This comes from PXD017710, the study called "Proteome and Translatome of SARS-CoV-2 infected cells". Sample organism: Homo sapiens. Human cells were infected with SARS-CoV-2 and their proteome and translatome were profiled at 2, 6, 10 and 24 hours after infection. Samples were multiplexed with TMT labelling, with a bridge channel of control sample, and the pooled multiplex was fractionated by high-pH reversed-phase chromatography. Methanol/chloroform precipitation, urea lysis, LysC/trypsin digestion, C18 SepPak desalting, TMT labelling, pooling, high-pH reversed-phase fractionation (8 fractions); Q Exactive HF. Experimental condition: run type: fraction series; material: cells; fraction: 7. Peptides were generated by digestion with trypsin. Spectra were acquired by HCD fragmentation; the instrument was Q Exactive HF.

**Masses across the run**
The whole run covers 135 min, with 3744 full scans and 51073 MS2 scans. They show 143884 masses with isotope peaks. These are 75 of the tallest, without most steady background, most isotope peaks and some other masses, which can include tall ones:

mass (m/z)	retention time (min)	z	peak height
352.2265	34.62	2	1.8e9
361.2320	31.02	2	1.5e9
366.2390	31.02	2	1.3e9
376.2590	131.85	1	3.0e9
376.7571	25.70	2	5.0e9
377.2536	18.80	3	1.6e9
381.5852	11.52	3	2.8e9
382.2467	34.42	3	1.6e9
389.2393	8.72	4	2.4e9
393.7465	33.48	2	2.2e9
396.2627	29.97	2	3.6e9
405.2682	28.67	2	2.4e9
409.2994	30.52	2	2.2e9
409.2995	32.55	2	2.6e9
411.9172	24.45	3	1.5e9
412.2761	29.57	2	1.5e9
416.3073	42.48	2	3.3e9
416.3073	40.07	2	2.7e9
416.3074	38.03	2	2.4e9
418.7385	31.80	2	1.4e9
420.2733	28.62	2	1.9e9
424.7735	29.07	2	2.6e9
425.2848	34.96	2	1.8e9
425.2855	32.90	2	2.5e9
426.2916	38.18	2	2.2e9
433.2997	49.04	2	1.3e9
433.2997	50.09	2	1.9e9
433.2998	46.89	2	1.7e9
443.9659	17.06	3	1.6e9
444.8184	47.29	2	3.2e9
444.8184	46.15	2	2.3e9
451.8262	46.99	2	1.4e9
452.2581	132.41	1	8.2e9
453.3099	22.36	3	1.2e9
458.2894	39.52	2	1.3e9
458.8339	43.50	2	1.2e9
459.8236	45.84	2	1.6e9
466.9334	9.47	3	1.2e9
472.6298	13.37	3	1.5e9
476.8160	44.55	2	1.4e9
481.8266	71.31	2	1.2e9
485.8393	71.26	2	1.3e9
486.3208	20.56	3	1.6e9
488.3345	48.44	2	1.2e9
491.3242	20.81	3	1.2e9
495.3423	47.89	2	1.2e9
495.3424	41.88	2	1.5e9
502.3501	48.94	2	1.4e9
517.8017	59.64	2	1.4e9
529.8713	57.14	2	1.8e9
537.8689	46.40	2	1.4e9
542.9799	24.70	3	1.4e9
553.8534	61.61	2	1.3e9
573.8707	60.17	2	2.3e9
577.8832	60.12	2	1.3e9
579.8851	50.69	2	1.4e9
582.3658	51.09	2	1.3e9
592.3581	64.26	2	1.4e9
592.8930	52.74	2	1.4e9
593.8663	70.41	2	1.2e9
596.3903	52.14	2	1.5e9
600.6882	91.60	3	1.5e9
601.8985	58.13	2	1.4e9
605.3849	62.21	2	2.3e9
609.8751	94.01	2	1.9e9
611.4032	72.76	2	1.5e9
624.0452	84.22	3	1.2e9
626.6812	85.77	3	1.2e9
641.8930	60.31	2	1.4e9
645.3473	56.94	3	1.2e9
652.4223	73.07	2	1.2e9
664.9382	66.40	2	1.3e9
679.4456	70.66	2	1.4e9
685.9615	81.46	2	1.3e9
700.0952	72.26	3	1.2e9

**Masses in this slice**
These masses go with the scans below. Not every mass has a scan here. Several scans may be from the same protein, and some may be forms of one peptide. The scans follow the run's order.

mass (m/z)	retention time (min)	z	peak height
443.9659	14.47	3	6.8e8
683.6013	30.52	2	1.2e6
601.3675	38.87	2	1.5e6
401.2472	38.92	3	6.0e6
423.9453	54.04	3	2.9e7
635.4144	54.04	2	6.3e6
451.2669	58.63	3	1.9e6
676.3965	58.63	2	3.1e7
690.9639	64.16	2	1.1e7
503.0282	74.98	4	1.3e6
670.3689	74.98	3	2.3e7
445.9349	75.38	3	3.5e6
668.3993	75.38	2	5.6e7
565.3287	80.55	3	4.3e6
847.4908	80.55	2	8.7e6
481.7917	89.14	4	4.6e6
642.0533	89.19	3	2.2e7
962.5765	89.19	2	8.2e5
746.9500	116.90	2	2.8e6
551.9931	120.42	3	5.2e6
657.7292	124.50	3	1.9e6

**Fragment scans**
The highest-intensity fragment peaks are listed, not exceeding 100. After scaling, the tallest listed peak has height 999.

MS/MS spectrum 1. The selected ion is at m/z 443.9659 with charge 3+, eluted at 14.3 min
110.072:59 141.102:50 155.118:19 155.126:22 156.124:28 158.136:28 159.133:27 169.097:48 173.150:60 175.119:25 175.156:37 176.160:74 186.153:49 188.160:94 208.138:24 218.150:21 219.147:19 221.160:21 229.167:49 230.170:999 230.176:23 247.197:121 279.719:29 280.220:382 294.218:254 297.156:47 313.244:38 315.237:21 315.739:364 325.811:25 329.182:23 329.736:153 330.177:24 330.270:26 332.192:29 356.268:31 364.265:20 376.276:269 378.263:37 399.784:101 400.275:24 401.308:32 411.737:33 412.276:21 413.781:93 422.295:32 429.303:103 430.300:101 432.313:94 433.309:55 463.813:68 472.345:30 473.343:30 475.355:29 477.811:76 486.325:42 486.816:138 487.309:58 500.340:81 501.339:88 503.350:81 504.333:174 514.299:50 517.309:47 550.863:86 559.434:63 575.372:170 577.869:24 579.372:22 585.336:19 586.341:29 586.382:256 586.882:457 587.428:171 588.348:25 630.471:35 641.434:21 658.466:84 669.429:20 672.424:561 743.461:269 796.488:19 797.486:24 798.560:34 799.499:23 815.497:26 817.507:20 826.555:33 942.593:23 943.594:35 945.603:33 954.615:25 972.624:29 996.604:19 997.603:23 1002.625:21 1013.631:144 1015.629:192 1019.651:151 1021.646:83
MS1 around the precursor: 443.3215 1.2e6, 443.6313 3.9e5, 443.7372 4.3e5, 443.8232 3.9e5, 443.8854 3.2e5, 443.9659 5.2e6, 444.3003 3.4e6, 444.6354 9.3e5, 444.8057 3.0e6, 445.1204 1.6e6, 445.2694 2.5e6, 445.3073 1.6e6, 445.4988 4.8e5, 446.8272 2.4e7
Peak assignments: 230.17 -> whole tag, 294.22 -> b1²⁺, 297.16 -> int PAAG, 329.74 -> b2²⁺, 376.28 -> y1, 378.26 -> b3²⁺, 413.78 -> b4²⁺, 477.81 -> b6²⁺, 486.33 -> y3-H2O, 487.31 -> y3-NH3, 504.33 -> y3, 559.43 -> a1, 575.37 -> y4, 587.43 -> b1, 630.47 -> a2, 641.43 -> b2-NH3, 658.47 -> b2, 672.42 -> y5, 743.46 -> y6, 798.56 -> a4, 826.56 -> b4, 954.62 -> b6
Sequence: [TMT6plex]-K[TMT6plex]APAAGK[TMT6plex], possible, 60%; [TMT6plex]-K[TMT6plex]AAPAGK[TMT6plex], unlikely, 5%
These differ by one swap of neighbours.

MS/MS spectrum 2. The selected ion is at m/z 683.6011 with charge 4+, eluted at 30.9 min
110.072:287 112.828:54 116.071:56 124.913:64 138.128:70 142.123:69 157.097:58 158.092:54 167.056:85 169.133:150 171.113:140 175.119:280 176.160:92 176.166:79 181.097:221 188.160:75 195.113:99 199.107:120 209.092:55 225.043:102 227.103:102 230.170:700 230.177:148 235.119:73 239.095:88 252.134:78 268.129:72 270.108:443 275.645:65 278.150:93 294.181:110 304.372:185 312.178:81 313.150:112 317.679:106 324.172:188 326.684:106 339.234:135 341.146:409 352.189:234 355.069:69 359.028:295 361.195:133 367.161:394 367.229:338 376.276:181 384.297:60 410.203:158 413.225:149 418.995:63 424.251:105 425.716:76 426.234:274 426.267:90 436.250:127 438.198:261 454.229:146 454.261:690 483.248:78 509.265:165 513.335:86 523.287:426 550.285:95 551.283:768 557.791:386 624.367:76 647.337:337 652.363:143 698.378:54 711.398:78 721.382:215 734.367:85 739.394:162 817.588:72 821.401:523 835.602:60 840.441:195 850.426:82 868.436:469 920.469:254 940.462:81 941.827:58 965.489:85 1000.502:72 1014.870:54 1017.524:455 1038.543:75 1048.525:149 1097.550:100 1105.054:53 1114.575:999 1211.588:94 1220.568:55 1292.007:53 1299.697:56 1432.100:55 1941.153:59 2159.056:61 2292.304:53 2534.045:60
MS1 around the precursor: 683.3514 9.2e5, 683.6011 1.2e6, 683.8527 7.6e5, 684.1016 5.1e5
Peak assignments: -
Sequence: not identified

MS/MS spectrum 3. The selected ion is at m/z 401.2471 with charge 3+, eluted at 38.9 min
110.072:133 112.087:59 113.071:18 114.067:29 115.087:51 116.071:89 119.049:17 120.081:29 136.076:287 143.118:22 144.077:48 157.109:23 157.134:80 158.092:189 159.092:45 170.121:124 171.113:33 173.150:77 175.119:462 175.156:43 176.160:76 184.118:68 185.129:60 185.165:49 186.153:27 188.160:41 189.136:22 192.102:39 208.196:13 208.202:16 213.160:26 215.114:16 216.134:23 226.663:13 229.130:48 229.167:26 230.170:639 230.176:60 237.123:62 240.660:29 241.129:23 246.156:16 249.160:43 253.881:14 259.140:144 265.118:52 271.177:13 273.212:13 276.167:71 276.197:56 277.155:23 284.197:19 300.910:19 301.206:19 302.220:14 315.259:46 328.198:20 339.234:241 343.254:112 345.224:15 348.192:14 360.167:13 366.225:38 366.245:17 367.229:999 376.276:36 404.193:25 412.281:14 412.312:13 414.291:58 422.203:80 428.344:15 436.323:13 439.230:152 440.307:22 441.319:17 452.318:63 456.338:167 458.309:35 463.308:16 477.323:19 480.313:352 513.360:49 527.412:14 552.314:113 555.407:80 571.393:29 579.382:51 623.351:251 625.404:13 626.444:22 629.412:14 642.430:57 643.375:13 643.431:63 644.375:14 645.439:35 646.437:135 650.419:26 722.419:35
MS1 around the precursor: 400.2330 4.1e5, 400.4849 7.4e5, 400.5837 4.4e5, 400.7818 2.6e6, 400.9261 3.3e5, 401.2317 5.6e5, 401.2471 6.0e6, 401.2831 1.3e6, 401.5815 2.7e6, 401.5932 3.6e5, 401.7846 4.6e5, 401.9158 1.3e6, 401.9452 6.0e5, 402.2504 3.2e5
Peak assignments: 110.07 -> imm. H, 112.09 -> imm. R-NH3, 136.08 -> imm. Y, 143.12 -> int VA-CO, 157.11 -> y1-H2O, 157.13 -> int AL-CO, 158.09 -> y1-NH3, 171.11 -> int VA, 175.12 -> y1, 184.12 -> b1²⁺, 185.13 -> int AL, 185.17 -> int LV-CO, 213.16 -> int LV, 230.17 -> whole tag, 237.12 -> int YT-CO, 240.66 -> b2²⁺, 249.16 -> int LY-CO, 259.14 -> y2-NH3, 265.12 -> int YT, 276.17 -> y2, 277.16 -> int LY, 284.20 -> int LVA, 339.23 -> a1, 348.19 -> int ALY, 367.23 -> b1, 422.20 -> y3-NH3, 439.23 -> y3, 452.32 -> a2, 480.31 -> b2, 552.31 -> y4, 579.38 -> b3, 623.35 -> y5, 650.42 -> b4, 722.42 -> y6
Sequence: [TMT6plex]-HLVALYTR, confident, 99%
Protein: Insulin receptor substrate 1 (IRS1, P35568)

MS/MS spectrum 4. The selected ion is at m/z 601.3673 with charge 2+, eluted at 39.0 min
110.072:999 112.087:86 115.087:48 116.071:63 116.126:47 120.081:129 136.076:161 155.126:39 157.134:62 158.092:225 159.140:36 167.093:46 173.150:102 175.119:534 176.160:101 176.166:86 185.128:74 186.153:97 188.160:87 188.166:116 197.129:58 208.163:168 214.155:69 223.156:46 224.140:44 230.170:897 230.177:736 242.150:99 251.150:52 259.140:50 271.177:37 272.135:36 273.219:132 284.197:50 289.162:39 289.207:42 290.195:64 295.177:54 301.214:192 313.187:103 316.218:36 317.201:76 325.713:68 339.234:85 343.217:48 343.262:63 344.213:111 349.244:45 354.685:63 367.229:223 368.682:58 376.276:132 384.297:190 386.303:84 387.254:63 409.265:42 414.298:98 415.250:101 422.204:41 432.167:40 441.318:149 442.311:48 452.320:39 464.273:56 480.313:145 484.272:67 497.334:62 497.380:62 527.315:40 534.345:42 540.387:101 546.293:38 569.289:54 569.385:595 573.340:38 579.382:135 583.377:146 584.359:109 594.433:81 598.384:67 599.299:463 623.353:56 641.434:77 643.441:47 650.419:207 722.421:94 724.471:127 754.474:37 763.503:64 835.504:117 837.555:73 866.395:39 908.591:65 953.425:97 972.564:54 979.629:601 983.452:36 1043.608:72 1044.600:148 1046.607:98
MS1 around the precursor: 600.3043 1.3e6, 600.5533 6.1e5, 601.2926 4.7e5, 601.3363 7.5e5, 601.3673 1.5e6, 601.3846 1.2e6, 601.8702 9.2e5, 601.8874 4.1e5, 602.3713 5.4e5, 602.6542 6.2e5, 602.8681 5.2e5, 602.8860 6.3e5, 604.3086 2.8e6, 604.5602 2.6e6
The same neutral mass as scan 3, at another charge and at about the same time. The peaks in common include that scan's b1, b2, b3, b4, y1, y5 and y6.
Peak assignments: 110.07 -> imm. H, 112.09 -> imm. R-NH3, 136.08 -> imm. Y, 158.09 -> y1-NH3, 175.12 -> y1, 230.17 -> whole tag, 259.14 -> y2-NH3, 284.20 -> int LVA, 325.71 -> b4²⁺, 339.23 -> a1, 367.23 -> b1, 422.20 -> y3-NH3, 452.32 -> a2, 480.31 -> b2, 579.38 -> b3, 623.35 -> y5, 650.42 -> b4, 722.42 -> y6, 763.50 -> b5, 835.50 -> y7
Sequence: [TMT6plex]-HLVALYTR, confident, 98%
Protein: Insulin receptor substrate 1 (IRS1, P35568)

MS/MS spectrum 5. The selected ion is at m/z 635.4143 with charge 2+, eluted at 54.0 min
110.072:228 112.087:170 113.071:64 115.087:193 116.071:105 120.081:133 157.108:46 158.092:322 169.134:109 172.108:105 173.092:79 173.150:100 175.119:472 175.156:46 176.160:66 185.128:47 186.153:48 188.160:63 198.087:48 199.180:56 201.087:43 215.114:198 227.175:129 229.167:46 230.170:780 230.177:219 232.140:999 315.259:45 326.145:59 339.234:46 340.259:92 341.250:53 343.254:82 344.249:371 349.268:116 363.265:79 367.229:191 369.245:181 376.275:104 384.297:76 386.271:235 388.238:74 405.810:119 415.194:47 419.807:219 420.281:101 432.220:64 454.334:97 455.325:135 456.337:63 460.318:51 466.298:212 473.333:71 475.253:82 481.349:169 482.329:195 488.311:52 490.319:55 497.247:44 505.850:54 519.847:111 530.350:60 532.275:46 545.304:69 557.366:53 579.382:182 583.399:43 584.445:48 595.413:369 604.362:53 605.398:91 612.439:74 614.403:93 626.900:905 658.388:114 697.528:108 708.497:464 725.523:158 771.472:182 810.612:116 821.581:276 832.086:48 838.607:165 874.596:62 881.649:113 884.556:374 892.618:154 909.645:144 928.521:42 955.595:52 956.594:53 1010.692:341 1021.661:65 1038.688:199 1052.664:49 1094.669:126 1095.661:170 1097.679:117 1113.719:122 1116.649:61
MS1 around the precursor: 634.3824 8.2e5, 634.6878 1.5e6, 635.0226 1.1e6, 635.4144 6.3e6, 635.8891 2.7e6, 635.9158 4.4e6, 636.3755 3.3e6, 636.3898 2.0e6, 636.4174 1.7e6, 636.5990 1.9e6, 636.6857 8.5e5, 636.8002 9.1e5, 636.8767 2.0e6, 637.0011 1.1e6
Peak assignments: 112.09 -> imm. R-NH3, 157.11 -> y1-H2O, 158.09 -> y1-NH3, 173.09 -> int AE-CO, 175.12 -> y1, 185.13 -> int LA, 199.18 -> int II-CO, 201.09 -> int AE, 215.11 -> y2-NH3, 227.18 -> int II, 230.17 -> whole tag, 232.14 -> y2, 340.26 -> int IIL, 363.27 -> b4²⁺, 386.27 -> b1, 415.19 -> y4-NH3, 419.81 -> b5²⁺, 432.22 -> y4, 455.33 -> b6²⁺, 481.35 -> b2-H2O, 482.33 -> b2-NH3, 519.85 -> b7²⁺, 545.30 -> y5, 584.45 -> a3, 595.41 -> b3-NH3, 612.44 -> b3, 626.90 -> p-NH3²⁺, 658.39 -> y6, 697.53 -> a4, 708.50 -> b4-NH3, 725.52 -> b4, 771.47 -> y7, 810.61 -> a5, 821.58 -> b5-NH3, 838.61 -> b5, 881.65 -> a6, 884.56 -> y8, 892.62 -> b6-NH3, 909.65 -> b6, 1010.69 -> a7, 1021.66 -> b7-NH3, 1038.69 -> b7
Sequence: [TMT6plex]-RIILLAEGR, confident, 99%
Protein: Adenosylhomocysteinase (AHCY, P23526)

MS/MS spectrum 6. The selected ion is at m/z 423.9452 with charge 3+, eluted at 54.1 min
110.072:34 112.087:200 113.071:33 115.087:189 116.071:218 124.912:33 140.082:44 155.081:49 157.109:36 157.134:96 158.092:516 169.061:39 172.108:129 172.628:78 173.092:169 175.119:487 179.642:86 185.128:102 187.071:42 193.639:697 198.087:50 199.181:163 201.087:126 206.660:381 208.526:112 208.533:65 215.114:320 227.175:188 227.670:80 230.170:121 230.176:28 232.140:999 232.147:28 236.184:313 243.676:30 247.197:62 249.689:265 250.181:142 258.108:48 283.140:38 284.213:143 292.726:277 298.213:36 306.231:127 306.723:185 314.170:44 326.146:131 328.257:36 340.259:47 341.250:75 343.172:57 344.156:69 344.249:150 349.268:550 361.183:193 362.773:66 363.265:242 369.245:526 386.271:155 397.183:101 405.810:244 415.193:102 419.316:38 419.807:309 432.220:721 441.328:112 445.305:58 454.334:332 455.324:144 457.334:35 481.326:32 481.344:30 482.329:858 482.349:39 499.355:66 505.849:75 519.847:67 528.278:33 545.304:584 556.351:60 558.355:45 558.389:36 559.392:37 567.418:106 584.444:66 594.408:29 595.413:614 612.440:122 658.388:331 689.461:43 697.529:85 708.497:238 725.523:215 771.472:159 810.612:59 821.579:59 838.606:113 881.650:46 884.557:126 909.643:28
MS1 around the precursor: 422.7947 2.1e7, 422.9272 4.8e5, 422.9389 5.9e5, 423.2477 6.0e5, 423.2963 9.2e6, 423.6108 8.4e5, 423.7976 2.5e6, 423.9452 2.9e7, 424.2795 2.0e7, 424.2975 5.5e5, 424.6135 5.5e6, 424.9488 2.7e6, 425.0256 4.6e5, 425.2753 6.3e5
The same neutral mass as scan 5, at another charge and at about the same time. Recurring here: scan 5's b7²⁺, y1, y2, y4, y5, y6, y7 and y8.
Peak assignments: 112.09 -> imm. R-NH3, 157.11 -> y1-H2O, 157.13 -> int LA-CO, 158.09 -> y1-NH3, 169.06 -> int EG-H2O, 173.09 -> int AE-CO, 175.12 -> y1, 185.13 -> int LA, 187.07 -> int EG, 193.64 -> b1²⁺, 199.18 -> int II-CO, 201.09 -> int AE, 215.11 -> y2-NH3, 227.18 -> int II, 230.17 -> whole tag, 232.14 -> y2, 250.18 -> b2²⁺, 258.11 -> int AEG, 298.21 -> b3-NH3²⁺, 306.72 -> b3²⁺, 314.17 -> int LAE, 340.26 -> int IIL, 343.17 -> y3-H2O, 344.16 -> y3-NH3, 361.18 -> y3, 363.27 -> b4²⁺, 386.27 -> b1, 415.19 -> y4-NH3, 419.81 -> b5²⁺, 432.22 -> y4, 455.32 -> b6²⁺, 481.34 -> b2-H2O, 482.33 -> b2-NH3, 499.36 -> b2, 519.85 -> b7²⁺, 528.28 -> y5-NH3, 545.30 -> y5, 584.44 -> a3, 595.41 -> b3-NH3, 612.44 -> b3, 658.39 -> y6, 697.53 -> a4, 708.50 -> b4-NH3, 725.52 -> b4, 771.47 -> y7, 810.61 -> a5, 821.58 -> b5-NH3, 838.61 -> b5, 881.65 -> a6, 884.56 -> y8, 909.64 -> b6
Sequence: [TMT6plex]-RIILLAEGR, confident, 99%
Protein: Adenosylhomocysteinase (AHCY, P23526)

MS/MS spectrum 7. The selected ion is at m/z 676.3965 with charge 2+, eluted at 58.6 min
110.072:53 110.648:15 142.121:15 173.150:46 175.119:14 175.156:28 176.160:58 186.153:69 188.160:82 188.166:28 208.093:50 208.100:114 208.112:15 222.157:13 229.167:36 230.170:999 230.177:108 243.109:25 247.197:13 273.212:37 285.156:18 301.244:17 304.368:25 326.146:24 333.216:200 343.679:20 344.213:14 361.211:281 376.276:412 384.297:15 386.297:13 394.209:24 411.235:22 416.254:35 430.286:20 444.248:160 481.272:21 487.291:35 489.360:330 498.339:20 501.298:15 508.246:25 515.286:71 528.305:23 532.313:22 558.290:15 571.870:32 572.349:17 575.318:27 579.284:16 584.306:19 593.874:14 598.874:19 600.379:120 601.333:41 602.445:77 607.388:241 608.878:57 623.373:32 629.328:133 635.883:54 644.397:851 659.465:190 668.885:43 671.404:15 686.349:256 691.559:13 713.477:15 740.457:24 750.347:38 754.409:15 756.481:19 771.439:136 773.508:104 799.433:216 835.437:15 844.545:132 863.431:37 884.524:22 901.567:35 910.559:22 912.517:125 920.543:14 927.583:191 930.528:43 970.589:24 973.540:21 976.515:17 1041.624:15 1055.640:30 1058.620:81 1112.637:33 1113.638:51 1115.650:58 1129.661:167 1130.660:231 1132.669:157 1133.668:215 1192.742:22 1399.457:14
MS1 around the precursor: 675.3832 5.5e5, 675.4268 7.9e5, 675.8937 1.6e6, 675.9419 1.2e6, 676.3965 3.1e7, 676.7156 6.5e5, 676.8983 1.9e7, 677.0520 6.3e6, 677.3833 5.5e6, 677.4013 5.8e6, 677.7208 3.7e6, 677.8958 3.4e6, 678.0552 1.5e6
Peak assignments: 230.17 -> whole tag, 243.11 -> int ANG, 285.16 -> int NGI, 333.22 -> a1, 361.21 -> b1, 376.28 -> y1, 444.25 -> b2-CH4SO, 489.36 -> y2, 508.25 -> b2, 515.29 -> b3-CH4SO, 579.28 -> b3, 602.45 -> y3, 629.33 -> b4-CH4SO, 644.40 -> p-CH4SO²⁺, 659.47 -> y4, 686.35 -> b5-CH4SO, 750.35 -> b5, 756.48 -> y5-NH3, 773.51 -> y5, 799.43 -> b6-CH4SO, 835.44 -> a6, 844.55 -> y6, 863.43 -> b6, 912.52 -> b7-CH4SO, 927.58 -> y7-CH4SO, 976.52 -> b7
Sequence: [TMT6plex]-MM[Oxidation]ANGILK[TMT6plex], confident, 98%
Protein: Adenosylhomocysteinase (AHCY, P23526)

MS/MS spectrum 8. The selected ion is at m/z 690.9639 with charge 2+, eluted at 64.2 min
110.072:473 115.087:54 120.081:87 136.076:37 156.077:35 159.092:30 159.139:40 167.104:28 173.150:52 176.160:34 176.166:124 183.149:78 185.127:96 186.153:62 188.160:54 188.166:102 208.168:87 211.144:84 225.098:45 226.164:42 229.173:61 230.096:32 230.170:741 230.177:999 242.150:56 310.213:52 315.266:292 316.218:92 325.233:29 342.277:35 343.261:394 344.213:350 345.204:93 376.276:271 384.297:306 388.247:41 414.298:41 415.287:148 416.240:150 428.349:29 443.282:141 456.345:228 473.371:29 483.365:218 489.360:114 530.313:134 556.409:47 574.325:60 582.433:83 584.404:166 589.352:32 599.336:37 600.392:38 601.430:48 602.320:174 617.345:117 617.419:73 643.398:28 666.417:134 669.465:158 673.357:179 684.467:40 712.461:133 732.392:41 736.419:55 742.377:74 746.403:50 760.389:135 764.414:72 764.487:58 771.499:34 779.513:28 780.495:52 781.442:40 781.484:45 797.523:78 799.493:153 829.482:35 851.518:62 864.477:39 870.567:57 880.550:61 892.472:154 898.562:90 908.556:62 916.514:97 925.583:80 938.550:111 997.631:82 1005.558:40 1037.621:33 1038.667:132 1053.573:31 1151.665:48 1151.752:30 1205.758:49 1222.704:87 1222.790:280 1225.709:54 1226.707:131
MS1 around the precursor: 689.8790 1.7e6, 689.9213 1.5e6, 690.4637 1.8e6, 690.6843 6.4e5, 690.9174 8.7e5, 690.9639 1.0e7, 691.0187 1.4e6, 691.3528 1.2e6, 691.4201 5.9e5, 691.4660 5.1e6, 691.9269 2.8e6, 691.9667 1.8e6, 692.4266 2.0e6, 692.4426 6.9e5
Peak assignments: -
Sequence: no confident match
Seems to contain ions of: [TMT6plex]-NVSSFQLK[TMT6plex], charge 2, m/z 690.92; its peaks: 376.28 -> y1, 443.28 -> b2, 489.36 -> y2, 530.31 -> b3, 617.35 -> b4, 617.42 -> y3, 764.41 -> b5, 764.49 -> y4, 851.52 -> y5, 892.47 -> b6, 938.55 -> y6, 1005.56 -> b7, 1037.62 -> y7

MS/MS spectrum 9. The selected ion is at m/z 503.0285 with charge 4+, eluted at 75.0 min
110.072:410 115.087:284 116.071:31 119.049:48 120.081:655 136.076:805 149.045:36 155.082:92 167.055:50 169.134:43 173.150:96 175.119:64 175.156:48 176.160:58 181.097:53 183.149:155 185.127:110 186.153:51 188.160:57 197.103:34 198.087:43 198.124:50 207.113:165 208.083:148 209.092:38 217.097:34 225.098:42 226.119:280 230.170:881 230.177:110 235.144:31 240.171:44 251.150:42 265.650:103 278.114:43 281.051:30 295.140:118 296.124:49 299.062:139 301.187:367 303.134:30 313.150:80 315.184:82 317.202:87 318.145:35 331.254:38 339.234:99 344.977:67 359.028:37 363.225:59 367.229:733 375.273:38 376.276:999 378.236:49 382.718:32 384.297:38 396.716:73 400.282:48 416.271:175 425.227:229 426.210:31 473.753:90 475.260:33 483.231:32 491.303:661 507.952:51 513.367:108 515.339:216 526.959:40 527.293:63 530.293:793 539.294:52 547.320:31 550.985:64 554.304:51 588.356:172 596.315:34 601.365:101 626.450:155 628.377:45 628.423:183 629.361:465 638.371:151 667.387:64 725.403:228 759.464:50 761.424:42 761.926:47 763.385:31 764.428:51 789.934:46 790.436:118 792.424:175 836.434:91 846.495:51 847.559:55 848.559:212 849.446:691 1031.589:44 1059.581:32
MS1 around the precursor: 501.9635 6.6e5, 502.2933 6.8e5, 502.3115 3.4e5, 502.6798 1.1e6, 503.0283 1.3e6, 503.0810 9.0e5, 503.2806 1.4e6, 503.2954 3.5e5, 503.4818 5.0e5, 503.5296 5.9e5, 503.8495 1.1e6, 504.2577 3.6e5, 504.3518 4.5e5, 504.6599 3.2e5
Peak assignments: 110.07 -> imm. H, 120.08 -> imm. F, 136.08 -> imm. Y, 155.08 -> int GP, 198.12 -> int PQ-CO, 226.12 -> int PQ, 230.17 -> whole tag, 265.65 -> b2²⁺, 295.14 -> int PQS-H2O, 313.15 -> int PQS, 315.18 -> b3²⁺, 318.15 -> int YGP, 339.23 -> a1, 367.23 -> b1, 376.28 -> y1, 396.72 -> b4²⁺, 425.23 -> b5²⁺, 473.75 -> b6²⁺, 491.30 -> y2, 530.29 -> b2, 601.37 -> a3, 629.36 -> b3, 638.37 -> y3, 725.40 -> y4, 764.43 -> a4, 792.42 -> b4, 836.43 -> y5-NH3, 849.45 -> b5, 1031.59 -> a7, 1059.58 -> b7
Sequence: [TMT6plex]-HYVYGPLPQSFDK[TMT6plex], confident, 99%
Protein: Cytochrome c oxidase subunit 4 isoform 1, mitochondrial (COX4I1, P13073)

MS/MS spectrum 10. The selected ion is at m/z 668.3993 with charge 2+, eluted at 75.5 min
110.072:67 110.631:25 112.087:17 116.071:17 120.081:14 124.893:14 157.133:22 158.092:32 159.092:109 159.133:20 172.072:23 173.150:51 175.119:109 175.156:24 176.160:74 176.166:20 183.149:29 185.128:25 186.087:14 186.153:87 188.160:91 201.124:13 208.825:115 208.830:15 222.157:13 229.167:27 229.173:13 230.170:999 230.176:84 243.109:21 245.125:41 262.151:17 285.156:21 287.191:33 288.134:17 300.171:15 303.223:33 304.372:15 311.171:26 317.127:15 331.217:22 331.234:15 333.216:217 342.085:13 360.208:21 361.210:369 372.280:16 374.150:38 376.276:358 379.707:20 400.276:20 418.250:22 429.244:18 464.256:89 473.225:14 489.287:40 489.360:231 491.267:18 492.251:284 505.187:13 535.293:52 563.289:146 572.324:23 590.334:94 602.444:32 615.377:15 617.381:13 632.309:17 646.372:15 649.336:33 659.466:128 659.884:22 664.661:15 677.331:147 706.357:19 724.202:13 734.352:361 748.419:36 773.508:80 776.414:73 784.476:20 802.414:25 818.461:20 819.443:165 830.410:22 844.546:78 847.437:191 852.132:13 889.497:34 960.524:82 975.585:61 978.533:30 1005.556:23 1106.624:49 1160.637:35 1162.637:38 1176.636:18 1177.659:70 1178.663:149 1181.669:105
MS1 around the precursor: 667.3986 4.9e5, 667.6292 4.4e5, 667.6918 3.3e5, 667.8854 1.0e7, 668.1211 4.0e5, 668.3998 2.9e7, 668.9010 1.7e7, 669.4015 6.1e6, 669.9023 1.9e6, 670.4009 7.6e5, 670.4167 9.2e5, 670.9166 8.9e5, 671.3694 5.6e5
Relative to scan 7, this peptide measures about 15.99 Da lighter. The peaks in common include scan 7's b1, y1, y2, y3, y4, y5 and y6. Shifted by that mass: that scan's b2 to 492.25, b3 to 563.29, b5 to 734.35, b6 to 847.44, b7 to 960.52.
Peak assignments: 158.09 -> int AN-CO, 172.07 -> int NG, 186.09 -> int AN, 230.17 -> whole tag, 243.11 -> int ANG, 285.16 -> int NGI, 317.13 -> int MAN, 333.22 -> a1, 361.21 -> b1, 374.15 -> int MANG, 376.28 -> y1, 464.26 -> a2, 489.36 -> y2, 492.25 -> b2, 535.29 -> a3, 563.29 -> b3, 602.44 -> y3, 649.34 -> a4, 659.47 -> y4, 659.88 -> p-NH3²⁺, 677.33 -> b4, 706.36 -> a5, 734.35 -> b5, 773.51 -> y5, 819.44 -> a6, 830.41 -> b6-NH3, 844.55 -> y6, 847.44 -> b6, 960.52 -> b7, 975.59 -> y7
Sequence: [TMT6plex]-MMANGILK[TMT6plex], confident, 99%
Protein: Adenosylhomocysteinase (AHCY, P23526)

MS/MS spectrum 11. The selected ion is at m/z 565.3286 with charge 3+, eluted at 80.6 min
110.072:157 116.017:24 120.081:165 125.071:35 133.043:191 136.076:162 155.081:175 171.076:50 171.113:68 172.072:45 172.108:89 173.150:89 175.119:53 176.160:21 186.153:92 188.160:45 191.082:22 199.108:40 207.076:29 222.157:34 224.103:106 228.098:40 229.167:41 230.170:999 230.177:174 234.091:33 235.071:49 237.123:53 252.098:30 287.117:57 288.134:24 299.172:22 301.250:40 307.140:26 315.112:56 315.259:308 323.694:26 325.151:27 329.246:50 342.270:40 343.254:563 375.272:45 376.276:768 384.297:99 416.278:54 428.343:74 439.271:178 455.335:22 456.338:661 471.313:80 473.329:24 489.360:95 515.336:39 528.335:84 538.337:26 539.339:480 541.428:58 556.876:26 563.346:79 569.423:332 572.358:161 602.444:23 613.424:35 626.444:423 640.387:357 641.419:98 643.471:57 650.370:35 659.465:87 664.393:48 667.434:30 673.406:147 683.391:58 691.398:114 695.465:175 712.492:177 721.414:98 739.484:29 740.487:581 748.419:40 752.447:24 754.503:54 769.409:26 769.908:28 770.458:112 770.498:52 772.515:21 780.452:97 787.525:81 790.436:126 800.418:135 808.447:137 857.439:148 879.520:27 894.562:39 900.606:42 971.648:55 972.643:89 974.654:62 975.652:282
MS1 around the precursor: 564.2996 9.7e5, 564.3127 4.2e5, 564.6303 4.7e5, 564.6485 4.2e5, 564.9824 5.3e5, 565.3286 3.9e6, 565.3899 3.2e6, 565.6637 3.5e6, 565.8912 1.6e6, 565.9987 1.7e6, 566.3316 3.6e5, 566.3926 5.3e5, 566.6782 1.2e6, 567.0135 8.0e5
Peak assignments: 133.04 -> imm. C(cam), 136.08 -> imm. Y, 155.08 -> int PG, 171.11 -> int IG, 172.07 -> int GN, 230.17 -> whole tag, 315.11 -> int PGC[Carbamidomethyl], 315.26 -> a1, 343.25 -> b1, 376.28 -> y1, 428.34 -> a2, 456.34 -> b2, 539.34 -> y2, 541.43 -> a3, 569.42 -> b3, 626.44 -> b4, 640.39 -> y3, 712.49 -> a5, 740.49 -> b5, 800.42 -> y4, 857.44 -> y5, 894.56 -> b7
Sequence: [TMT6plex]-ILIGNPGC[Carbamidomethyl]TYK[TMT6plex], confident, 99%
Protein: Alpha-ketoglutarate-dependent dioxygenase FTO (FTO, Q9C0B1)

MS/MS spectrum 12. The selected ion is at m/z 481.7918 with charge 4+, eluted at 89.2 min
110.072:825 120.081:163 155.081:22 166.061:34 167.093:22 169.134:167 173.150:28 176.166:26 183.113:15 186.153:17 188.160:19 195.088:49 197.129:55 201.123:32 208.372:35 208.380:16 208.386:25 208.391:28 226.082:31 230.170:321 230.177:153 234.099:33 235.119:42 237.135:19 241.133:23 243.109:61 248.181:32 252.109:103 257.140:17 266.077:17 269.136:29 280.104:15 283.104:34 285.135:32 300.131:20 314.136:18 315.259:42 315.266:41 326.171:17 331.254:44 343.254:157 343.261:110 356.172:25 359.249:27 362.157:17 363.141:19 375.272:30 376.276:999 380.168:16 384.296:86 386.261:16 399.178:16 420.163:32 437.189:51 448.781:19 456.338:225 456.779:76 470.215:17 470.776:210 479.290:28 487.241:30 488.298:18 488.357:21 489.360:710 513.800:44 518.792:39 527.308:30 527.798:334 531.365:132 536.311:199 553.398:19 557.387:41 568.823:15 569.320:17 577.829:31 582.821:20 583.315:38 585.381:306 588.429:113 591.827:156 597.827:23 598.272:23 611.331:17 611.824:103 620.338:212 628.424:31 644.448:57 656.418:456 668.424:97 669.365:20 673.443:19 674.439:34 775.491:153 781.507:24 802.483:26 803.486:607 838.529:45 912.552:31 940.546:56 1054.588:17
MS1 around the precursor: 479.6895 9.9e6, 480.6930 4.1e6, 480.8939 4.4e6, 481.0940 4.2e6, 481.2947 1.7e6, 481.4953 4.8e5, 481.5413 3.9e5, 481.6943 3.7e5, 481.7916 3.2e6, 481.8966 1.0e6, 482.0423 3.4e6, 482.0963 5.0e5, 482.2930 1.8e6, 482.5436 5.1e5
Peak assignments: 110.07 -> imm. H, 120.08 -> imm. F, 155.08 -> int GP, 169.13 -> int PV-CO, 197.13 -> int PV, 230.17 -> whole tag, 243.11 -> int NQ, 252.11 -> int HN, 257.14 -> int FH-CO, 285.14 -> int FH, 300.13 -> int NQG, 315.26 -> a1, 343.25 -> b1, 356.17 -> int AFH, 359.25 -> y1-NH3, 376.28 -> y1, 380.17 -> int HNQ, 399.18 -> int FHN, 437.19 -> int HNQG, 456.34 -> b2, 470.22 -> int AFHN, 470.78 -> b6²⁺, 489.36 -> y2, 518.79 -> b7-H2O²⁺, 527.80 -> b7²⁺, 557.39 -> a3, 582.82 -> b8-H2O²⁺, 583.32 -> b8-NH3²⁺, 585.38 -> b3, 588.43 -> y3, 591.83 -> b8²⁺, 611.33 -> b9-H2O²⁺, 611.82 -> b9-NH3²⁺, 620.34 -> b9²⁺, 628.42 -> a4, 656.42 -> b4, 775.49 -> a5, 803.49 -> b5, 912.55 -> a6, 940.55 -> b6, 1054.59 -> b7
Sequence: [TMT6plex]-LLEAFHNQGPVIK[TMT6plex], confident, 99%
Protein: Small ribosomal subunit protein uS7m (MRPS7, Q9Y2R9)

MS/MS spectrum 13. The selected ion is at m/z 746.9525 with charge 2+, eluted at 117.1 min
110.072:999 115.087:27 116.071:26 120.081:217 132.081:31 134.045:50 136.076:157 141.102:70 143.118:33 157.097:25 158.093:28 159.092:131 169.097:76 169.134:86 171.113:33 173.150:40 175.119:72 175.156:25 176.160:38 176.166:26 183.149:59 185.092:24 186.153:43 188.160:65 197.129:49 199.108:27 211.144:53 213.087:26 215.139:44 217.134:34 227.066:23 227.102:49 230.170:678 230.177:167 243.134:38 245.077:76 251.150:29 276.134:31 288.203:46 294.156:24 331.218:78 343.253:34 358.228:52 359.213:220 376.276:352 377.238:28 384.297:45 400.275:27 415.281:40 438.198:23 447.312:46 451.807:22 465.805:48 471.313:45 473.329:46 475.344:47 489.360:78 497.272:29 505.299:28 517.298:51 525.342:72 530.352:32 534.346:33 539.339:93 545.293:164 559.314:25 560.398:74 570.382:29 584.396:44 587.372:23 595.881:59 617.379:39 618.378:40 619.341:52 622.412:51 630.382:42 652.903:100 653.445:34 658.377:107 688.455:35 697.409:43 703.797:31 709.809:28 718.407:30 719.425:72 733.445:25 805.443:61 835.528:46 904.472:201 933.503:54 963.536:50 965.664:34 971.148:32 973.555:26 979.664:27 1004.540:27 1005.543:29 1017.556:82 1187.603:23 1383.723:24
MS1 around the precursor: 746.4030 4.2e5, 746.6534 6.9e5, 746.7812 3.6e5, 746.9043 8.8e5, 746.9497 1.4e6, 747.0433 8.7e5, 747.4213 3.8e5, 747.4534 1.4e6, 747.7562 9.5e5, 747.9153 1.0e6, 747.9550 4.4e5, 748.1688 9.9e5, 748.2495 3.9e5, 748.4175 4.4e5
Peak assignments: 120.08 -> imm. F, 159.09 -> imm. W, 230.17 -> whole tag, 331.22 -> a1, 359.21 -> b1, 376.28 -> y1, 489.36 -> y2, 517.30 -> a2, 545.29 -> b2, 560.40 -> y3, 630.38 -> a3, 658.38 -> b3, 688.46 -> y4, 805.44 -> b4, 835.53 -> y5, 933.50 -> b5, 1004.54 -> b6, 1005.54 -> b6 M+1
Sequence: [TMT6plex]-EWIFQAIK[TMT6plex], confident, 99%
Protein: Serine protease hepsin (HPN, P05981)

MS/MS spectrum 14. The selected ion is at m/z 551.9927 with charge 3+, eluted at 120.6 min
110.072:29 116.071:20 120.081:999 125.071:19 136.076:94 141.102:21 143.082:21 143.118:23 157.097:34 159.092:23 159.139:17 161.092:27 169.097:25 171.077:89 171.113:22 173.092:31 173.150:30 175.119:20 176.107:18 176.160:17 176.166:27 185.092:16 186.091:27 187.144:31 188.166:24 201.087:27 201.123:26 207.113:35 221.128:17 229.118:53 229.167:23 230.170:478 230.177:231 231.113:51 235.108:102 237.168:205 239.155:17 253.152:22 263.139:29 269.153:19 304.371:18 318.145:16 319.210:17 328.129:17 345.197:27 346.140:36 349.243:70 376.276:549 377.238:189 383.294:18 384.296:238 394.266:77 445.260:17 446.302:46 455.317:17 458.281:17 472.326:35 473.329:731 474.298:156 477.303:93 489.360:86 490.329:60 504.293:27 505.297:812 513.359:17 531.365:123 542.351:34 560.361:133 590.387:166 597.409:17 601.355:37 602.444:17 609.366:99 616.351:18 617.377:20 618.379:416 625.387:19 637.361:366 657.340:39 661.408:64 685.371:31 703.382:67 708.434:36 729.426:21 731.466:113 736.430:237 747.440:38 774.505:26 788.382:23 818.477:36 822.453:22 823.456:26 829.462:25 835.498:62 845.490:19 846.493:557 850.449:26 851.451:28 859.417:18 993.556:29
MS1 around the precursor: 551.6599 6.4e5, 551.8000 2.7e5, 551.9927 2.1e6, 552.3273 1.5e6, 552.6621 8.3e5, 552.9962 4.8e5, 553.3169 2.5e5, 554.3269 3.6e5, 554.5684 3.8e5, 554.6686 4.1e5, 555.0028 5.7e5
Peak assignments: 120.08 -> imm. F, 157.10 -> int SP-CO, 185.09 -> int SP, 201.12 -> int LD-CO, 229.12 -> int LD, 230.17 -> whole tag, 237.17 -> y2²⁺, 349.24 -> a1, 376.28 -> y1, 377.24 -> b1, 455.32 -> y2-H2O, 473.33 -> y2, 477.30 -> a2, 505.30 -> b2, 542.35 -> y3-H2O, 560.36 -> y3, 590.39 -> a3, 601.36 -> b3-NH3, 618.38 -> b3, 661.41 -> y4, 731.47 -> b4, 829.46 -> b5-NH3, 846.49 -> b5, 993.56 -> b6
Sequence: [TMT6plex]-FQILDFTSPK[TMT6plex], confident, 99%
Protein: Large ribosomal subunit protein uL1m (MRPL1, Q9BYD6)

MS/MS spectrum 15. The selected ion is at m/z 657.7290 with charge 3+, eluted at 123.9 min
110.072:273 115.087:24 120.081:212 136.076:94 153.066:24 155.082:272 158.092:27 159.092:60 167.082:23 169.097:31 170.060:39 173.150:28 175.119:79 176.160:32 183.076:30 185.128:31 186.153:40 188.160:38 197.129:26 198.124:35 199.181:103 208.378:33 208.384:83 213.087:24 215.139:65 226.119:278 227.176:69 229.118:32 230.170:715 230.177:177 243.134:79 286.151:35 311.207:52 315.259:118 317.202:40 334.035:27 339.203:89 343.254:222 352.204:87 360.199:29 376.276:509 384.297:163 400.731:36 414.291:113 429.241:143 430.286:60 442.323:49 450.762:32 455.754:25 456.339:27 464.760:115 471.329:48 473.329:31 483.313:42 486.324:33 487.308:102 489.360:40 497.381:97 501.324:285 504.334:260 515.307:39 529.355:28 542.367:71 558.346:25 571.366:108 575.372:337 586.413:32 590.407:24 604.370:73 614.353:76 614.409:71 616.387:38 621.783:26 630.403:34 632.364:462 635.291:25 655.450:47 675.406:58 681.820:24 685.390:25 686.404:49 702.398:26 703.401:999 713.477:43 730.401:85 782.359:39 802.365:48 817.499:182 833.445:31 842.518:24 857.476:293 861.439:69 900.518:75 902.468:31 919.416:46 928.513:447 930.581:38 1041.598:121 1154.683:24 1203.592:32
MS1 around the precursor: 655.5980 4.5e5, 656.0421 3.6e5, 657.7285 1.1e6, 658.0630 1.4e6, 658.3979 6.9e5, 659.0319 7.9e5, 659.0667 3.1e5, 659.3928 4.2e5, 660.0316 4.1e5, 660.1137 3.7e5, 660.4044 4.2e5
Peak assignments: 155.08 -> int PG, 169.10 -> int AP, 185.13 -> int AL, 199.18 -> int LL-CO, 215.14 -> int LE-CO, 226.12 -> int APG, 227.18 -> int LL, 230.17 -> whole tag, 243.13 -> int LE, 315.26 -> a1, 339.20 -> int PGAL, 343.25 -> b1, 376.28 -> y1, 414.29 -> b2, 473.33 -> a3, 483.31 -> b3-H2O, 486.32 -> y2-H2O, 487.31 -> y2-NH3, 501.32 -> b3, 504.33 -> y2, 558.35 -> y3-NH3, 575.37 -> y3, 604.37 -> a4, 614.35 -> b4-H2O, 632.36 -> b4, 675.41 -> a5, 685.39 -> b5-H2O, 686.40 -> y4-H2O, 703.40 -> b5, 817.50 -> y5, 857.48 -> b7, 900.52 -> a8, 928.51 -> b8, 930.58 -> y6, 1041.60 -> b9, 1154.68 -> b10
Sequence: [TMT6plex]-IASMAPGALLLEAQK[TMT6plex], confident, 99%
Protein: Vacuolar protein sorting-associated protein 16 homolog (VPS16, Q9H269)

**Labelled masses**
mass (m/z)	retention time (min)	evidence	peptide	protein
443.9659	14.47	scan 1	[TMT6plex]-K[TMT6plex]APAAGK[TMT6plex] (uncertain)	-
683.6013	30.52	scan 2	unknown	-
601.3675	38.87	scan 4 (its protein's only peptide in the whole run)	[TMT6plex]-HLVALYTR	IRS1 (rests on one peptide)
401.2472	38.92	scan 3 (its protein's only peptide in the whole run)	[TMT6plex]-HLVALYTR	IRS1 (rests on one peptide)
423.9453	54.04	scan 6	[TMT6plex]-RIILLAEGR	AHCY
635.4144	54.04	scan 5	[TMT6plex]-RIILLAEGR	AHCY
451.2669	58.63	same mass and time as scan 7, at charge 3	[TMT6plex]-MM[Oxidation]ANGILK[TMT6plex]	AHCY
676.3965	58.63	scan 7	[TMT6plex]-MM[Oxidation]ANGILK[TMT6plex]	AHCY
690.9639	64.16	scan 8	unknown	-
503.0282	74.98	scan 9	[TMT6plex]-HYVYGPLPQSFDK[TMT6plex]	COX4I1
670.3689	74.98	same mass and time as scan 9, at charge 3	[TMT6plex]-HYVYGPLPQSFDK[TMT6plex]	COX4I1
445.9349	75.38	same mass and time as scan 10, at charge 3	[TMT6plex]-MMANGILK[TMT6plex]	AHCY
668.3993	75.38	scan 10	[TMT6plex]-MMANGILK[TMT6plex]	AHCY
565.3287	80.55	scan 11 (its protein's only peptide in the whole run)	[TMT6plex]-ILIGNPGC[Carbamidomethyl]TYK[TMT6plex]	FTO (rests on one peptide)
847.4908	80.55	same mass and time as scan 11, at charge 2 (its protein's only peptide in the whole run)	[TMT6plex]-ILIGNPGC[Carbamidomethyl]TYK[TMT6plex]	FTO (rests on one peptide)
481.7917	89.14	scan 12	[TMT6plex]-LLEAFHNQGPVIK[TMT6plex]	MRPS7
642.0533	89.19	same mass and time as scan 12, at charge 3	[TMT6plex]-LLEAFHNQGPVIK[TMT6plex]	MRPS7
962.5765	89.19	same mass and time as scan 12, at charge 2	[TMT6plex]-LLEAFHNQGPVIK[TMT6plex]	MRPS7
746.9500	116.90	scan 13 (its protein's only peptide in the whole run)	[TMT6plex]-EWIFQAIK[TMT6plex]	HPN (rests on one peptide)
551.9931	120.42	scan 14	[TMT6plex]-FQILDFTSPK[TMT6plex]	MRPL1
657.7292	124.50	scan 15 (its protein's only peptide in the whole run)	[TMT6plex]-IASMAPGALLLEAQK[TMT6plex]	VPS16 (rests on one peptide)

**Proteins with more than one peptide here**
- Scans 5, 6, 7 and 10: 2 peptides of Adenosylhomocysteinase (AHCY, P23526). These scans cover residues 167-174 and 335-343 of its 432 residues.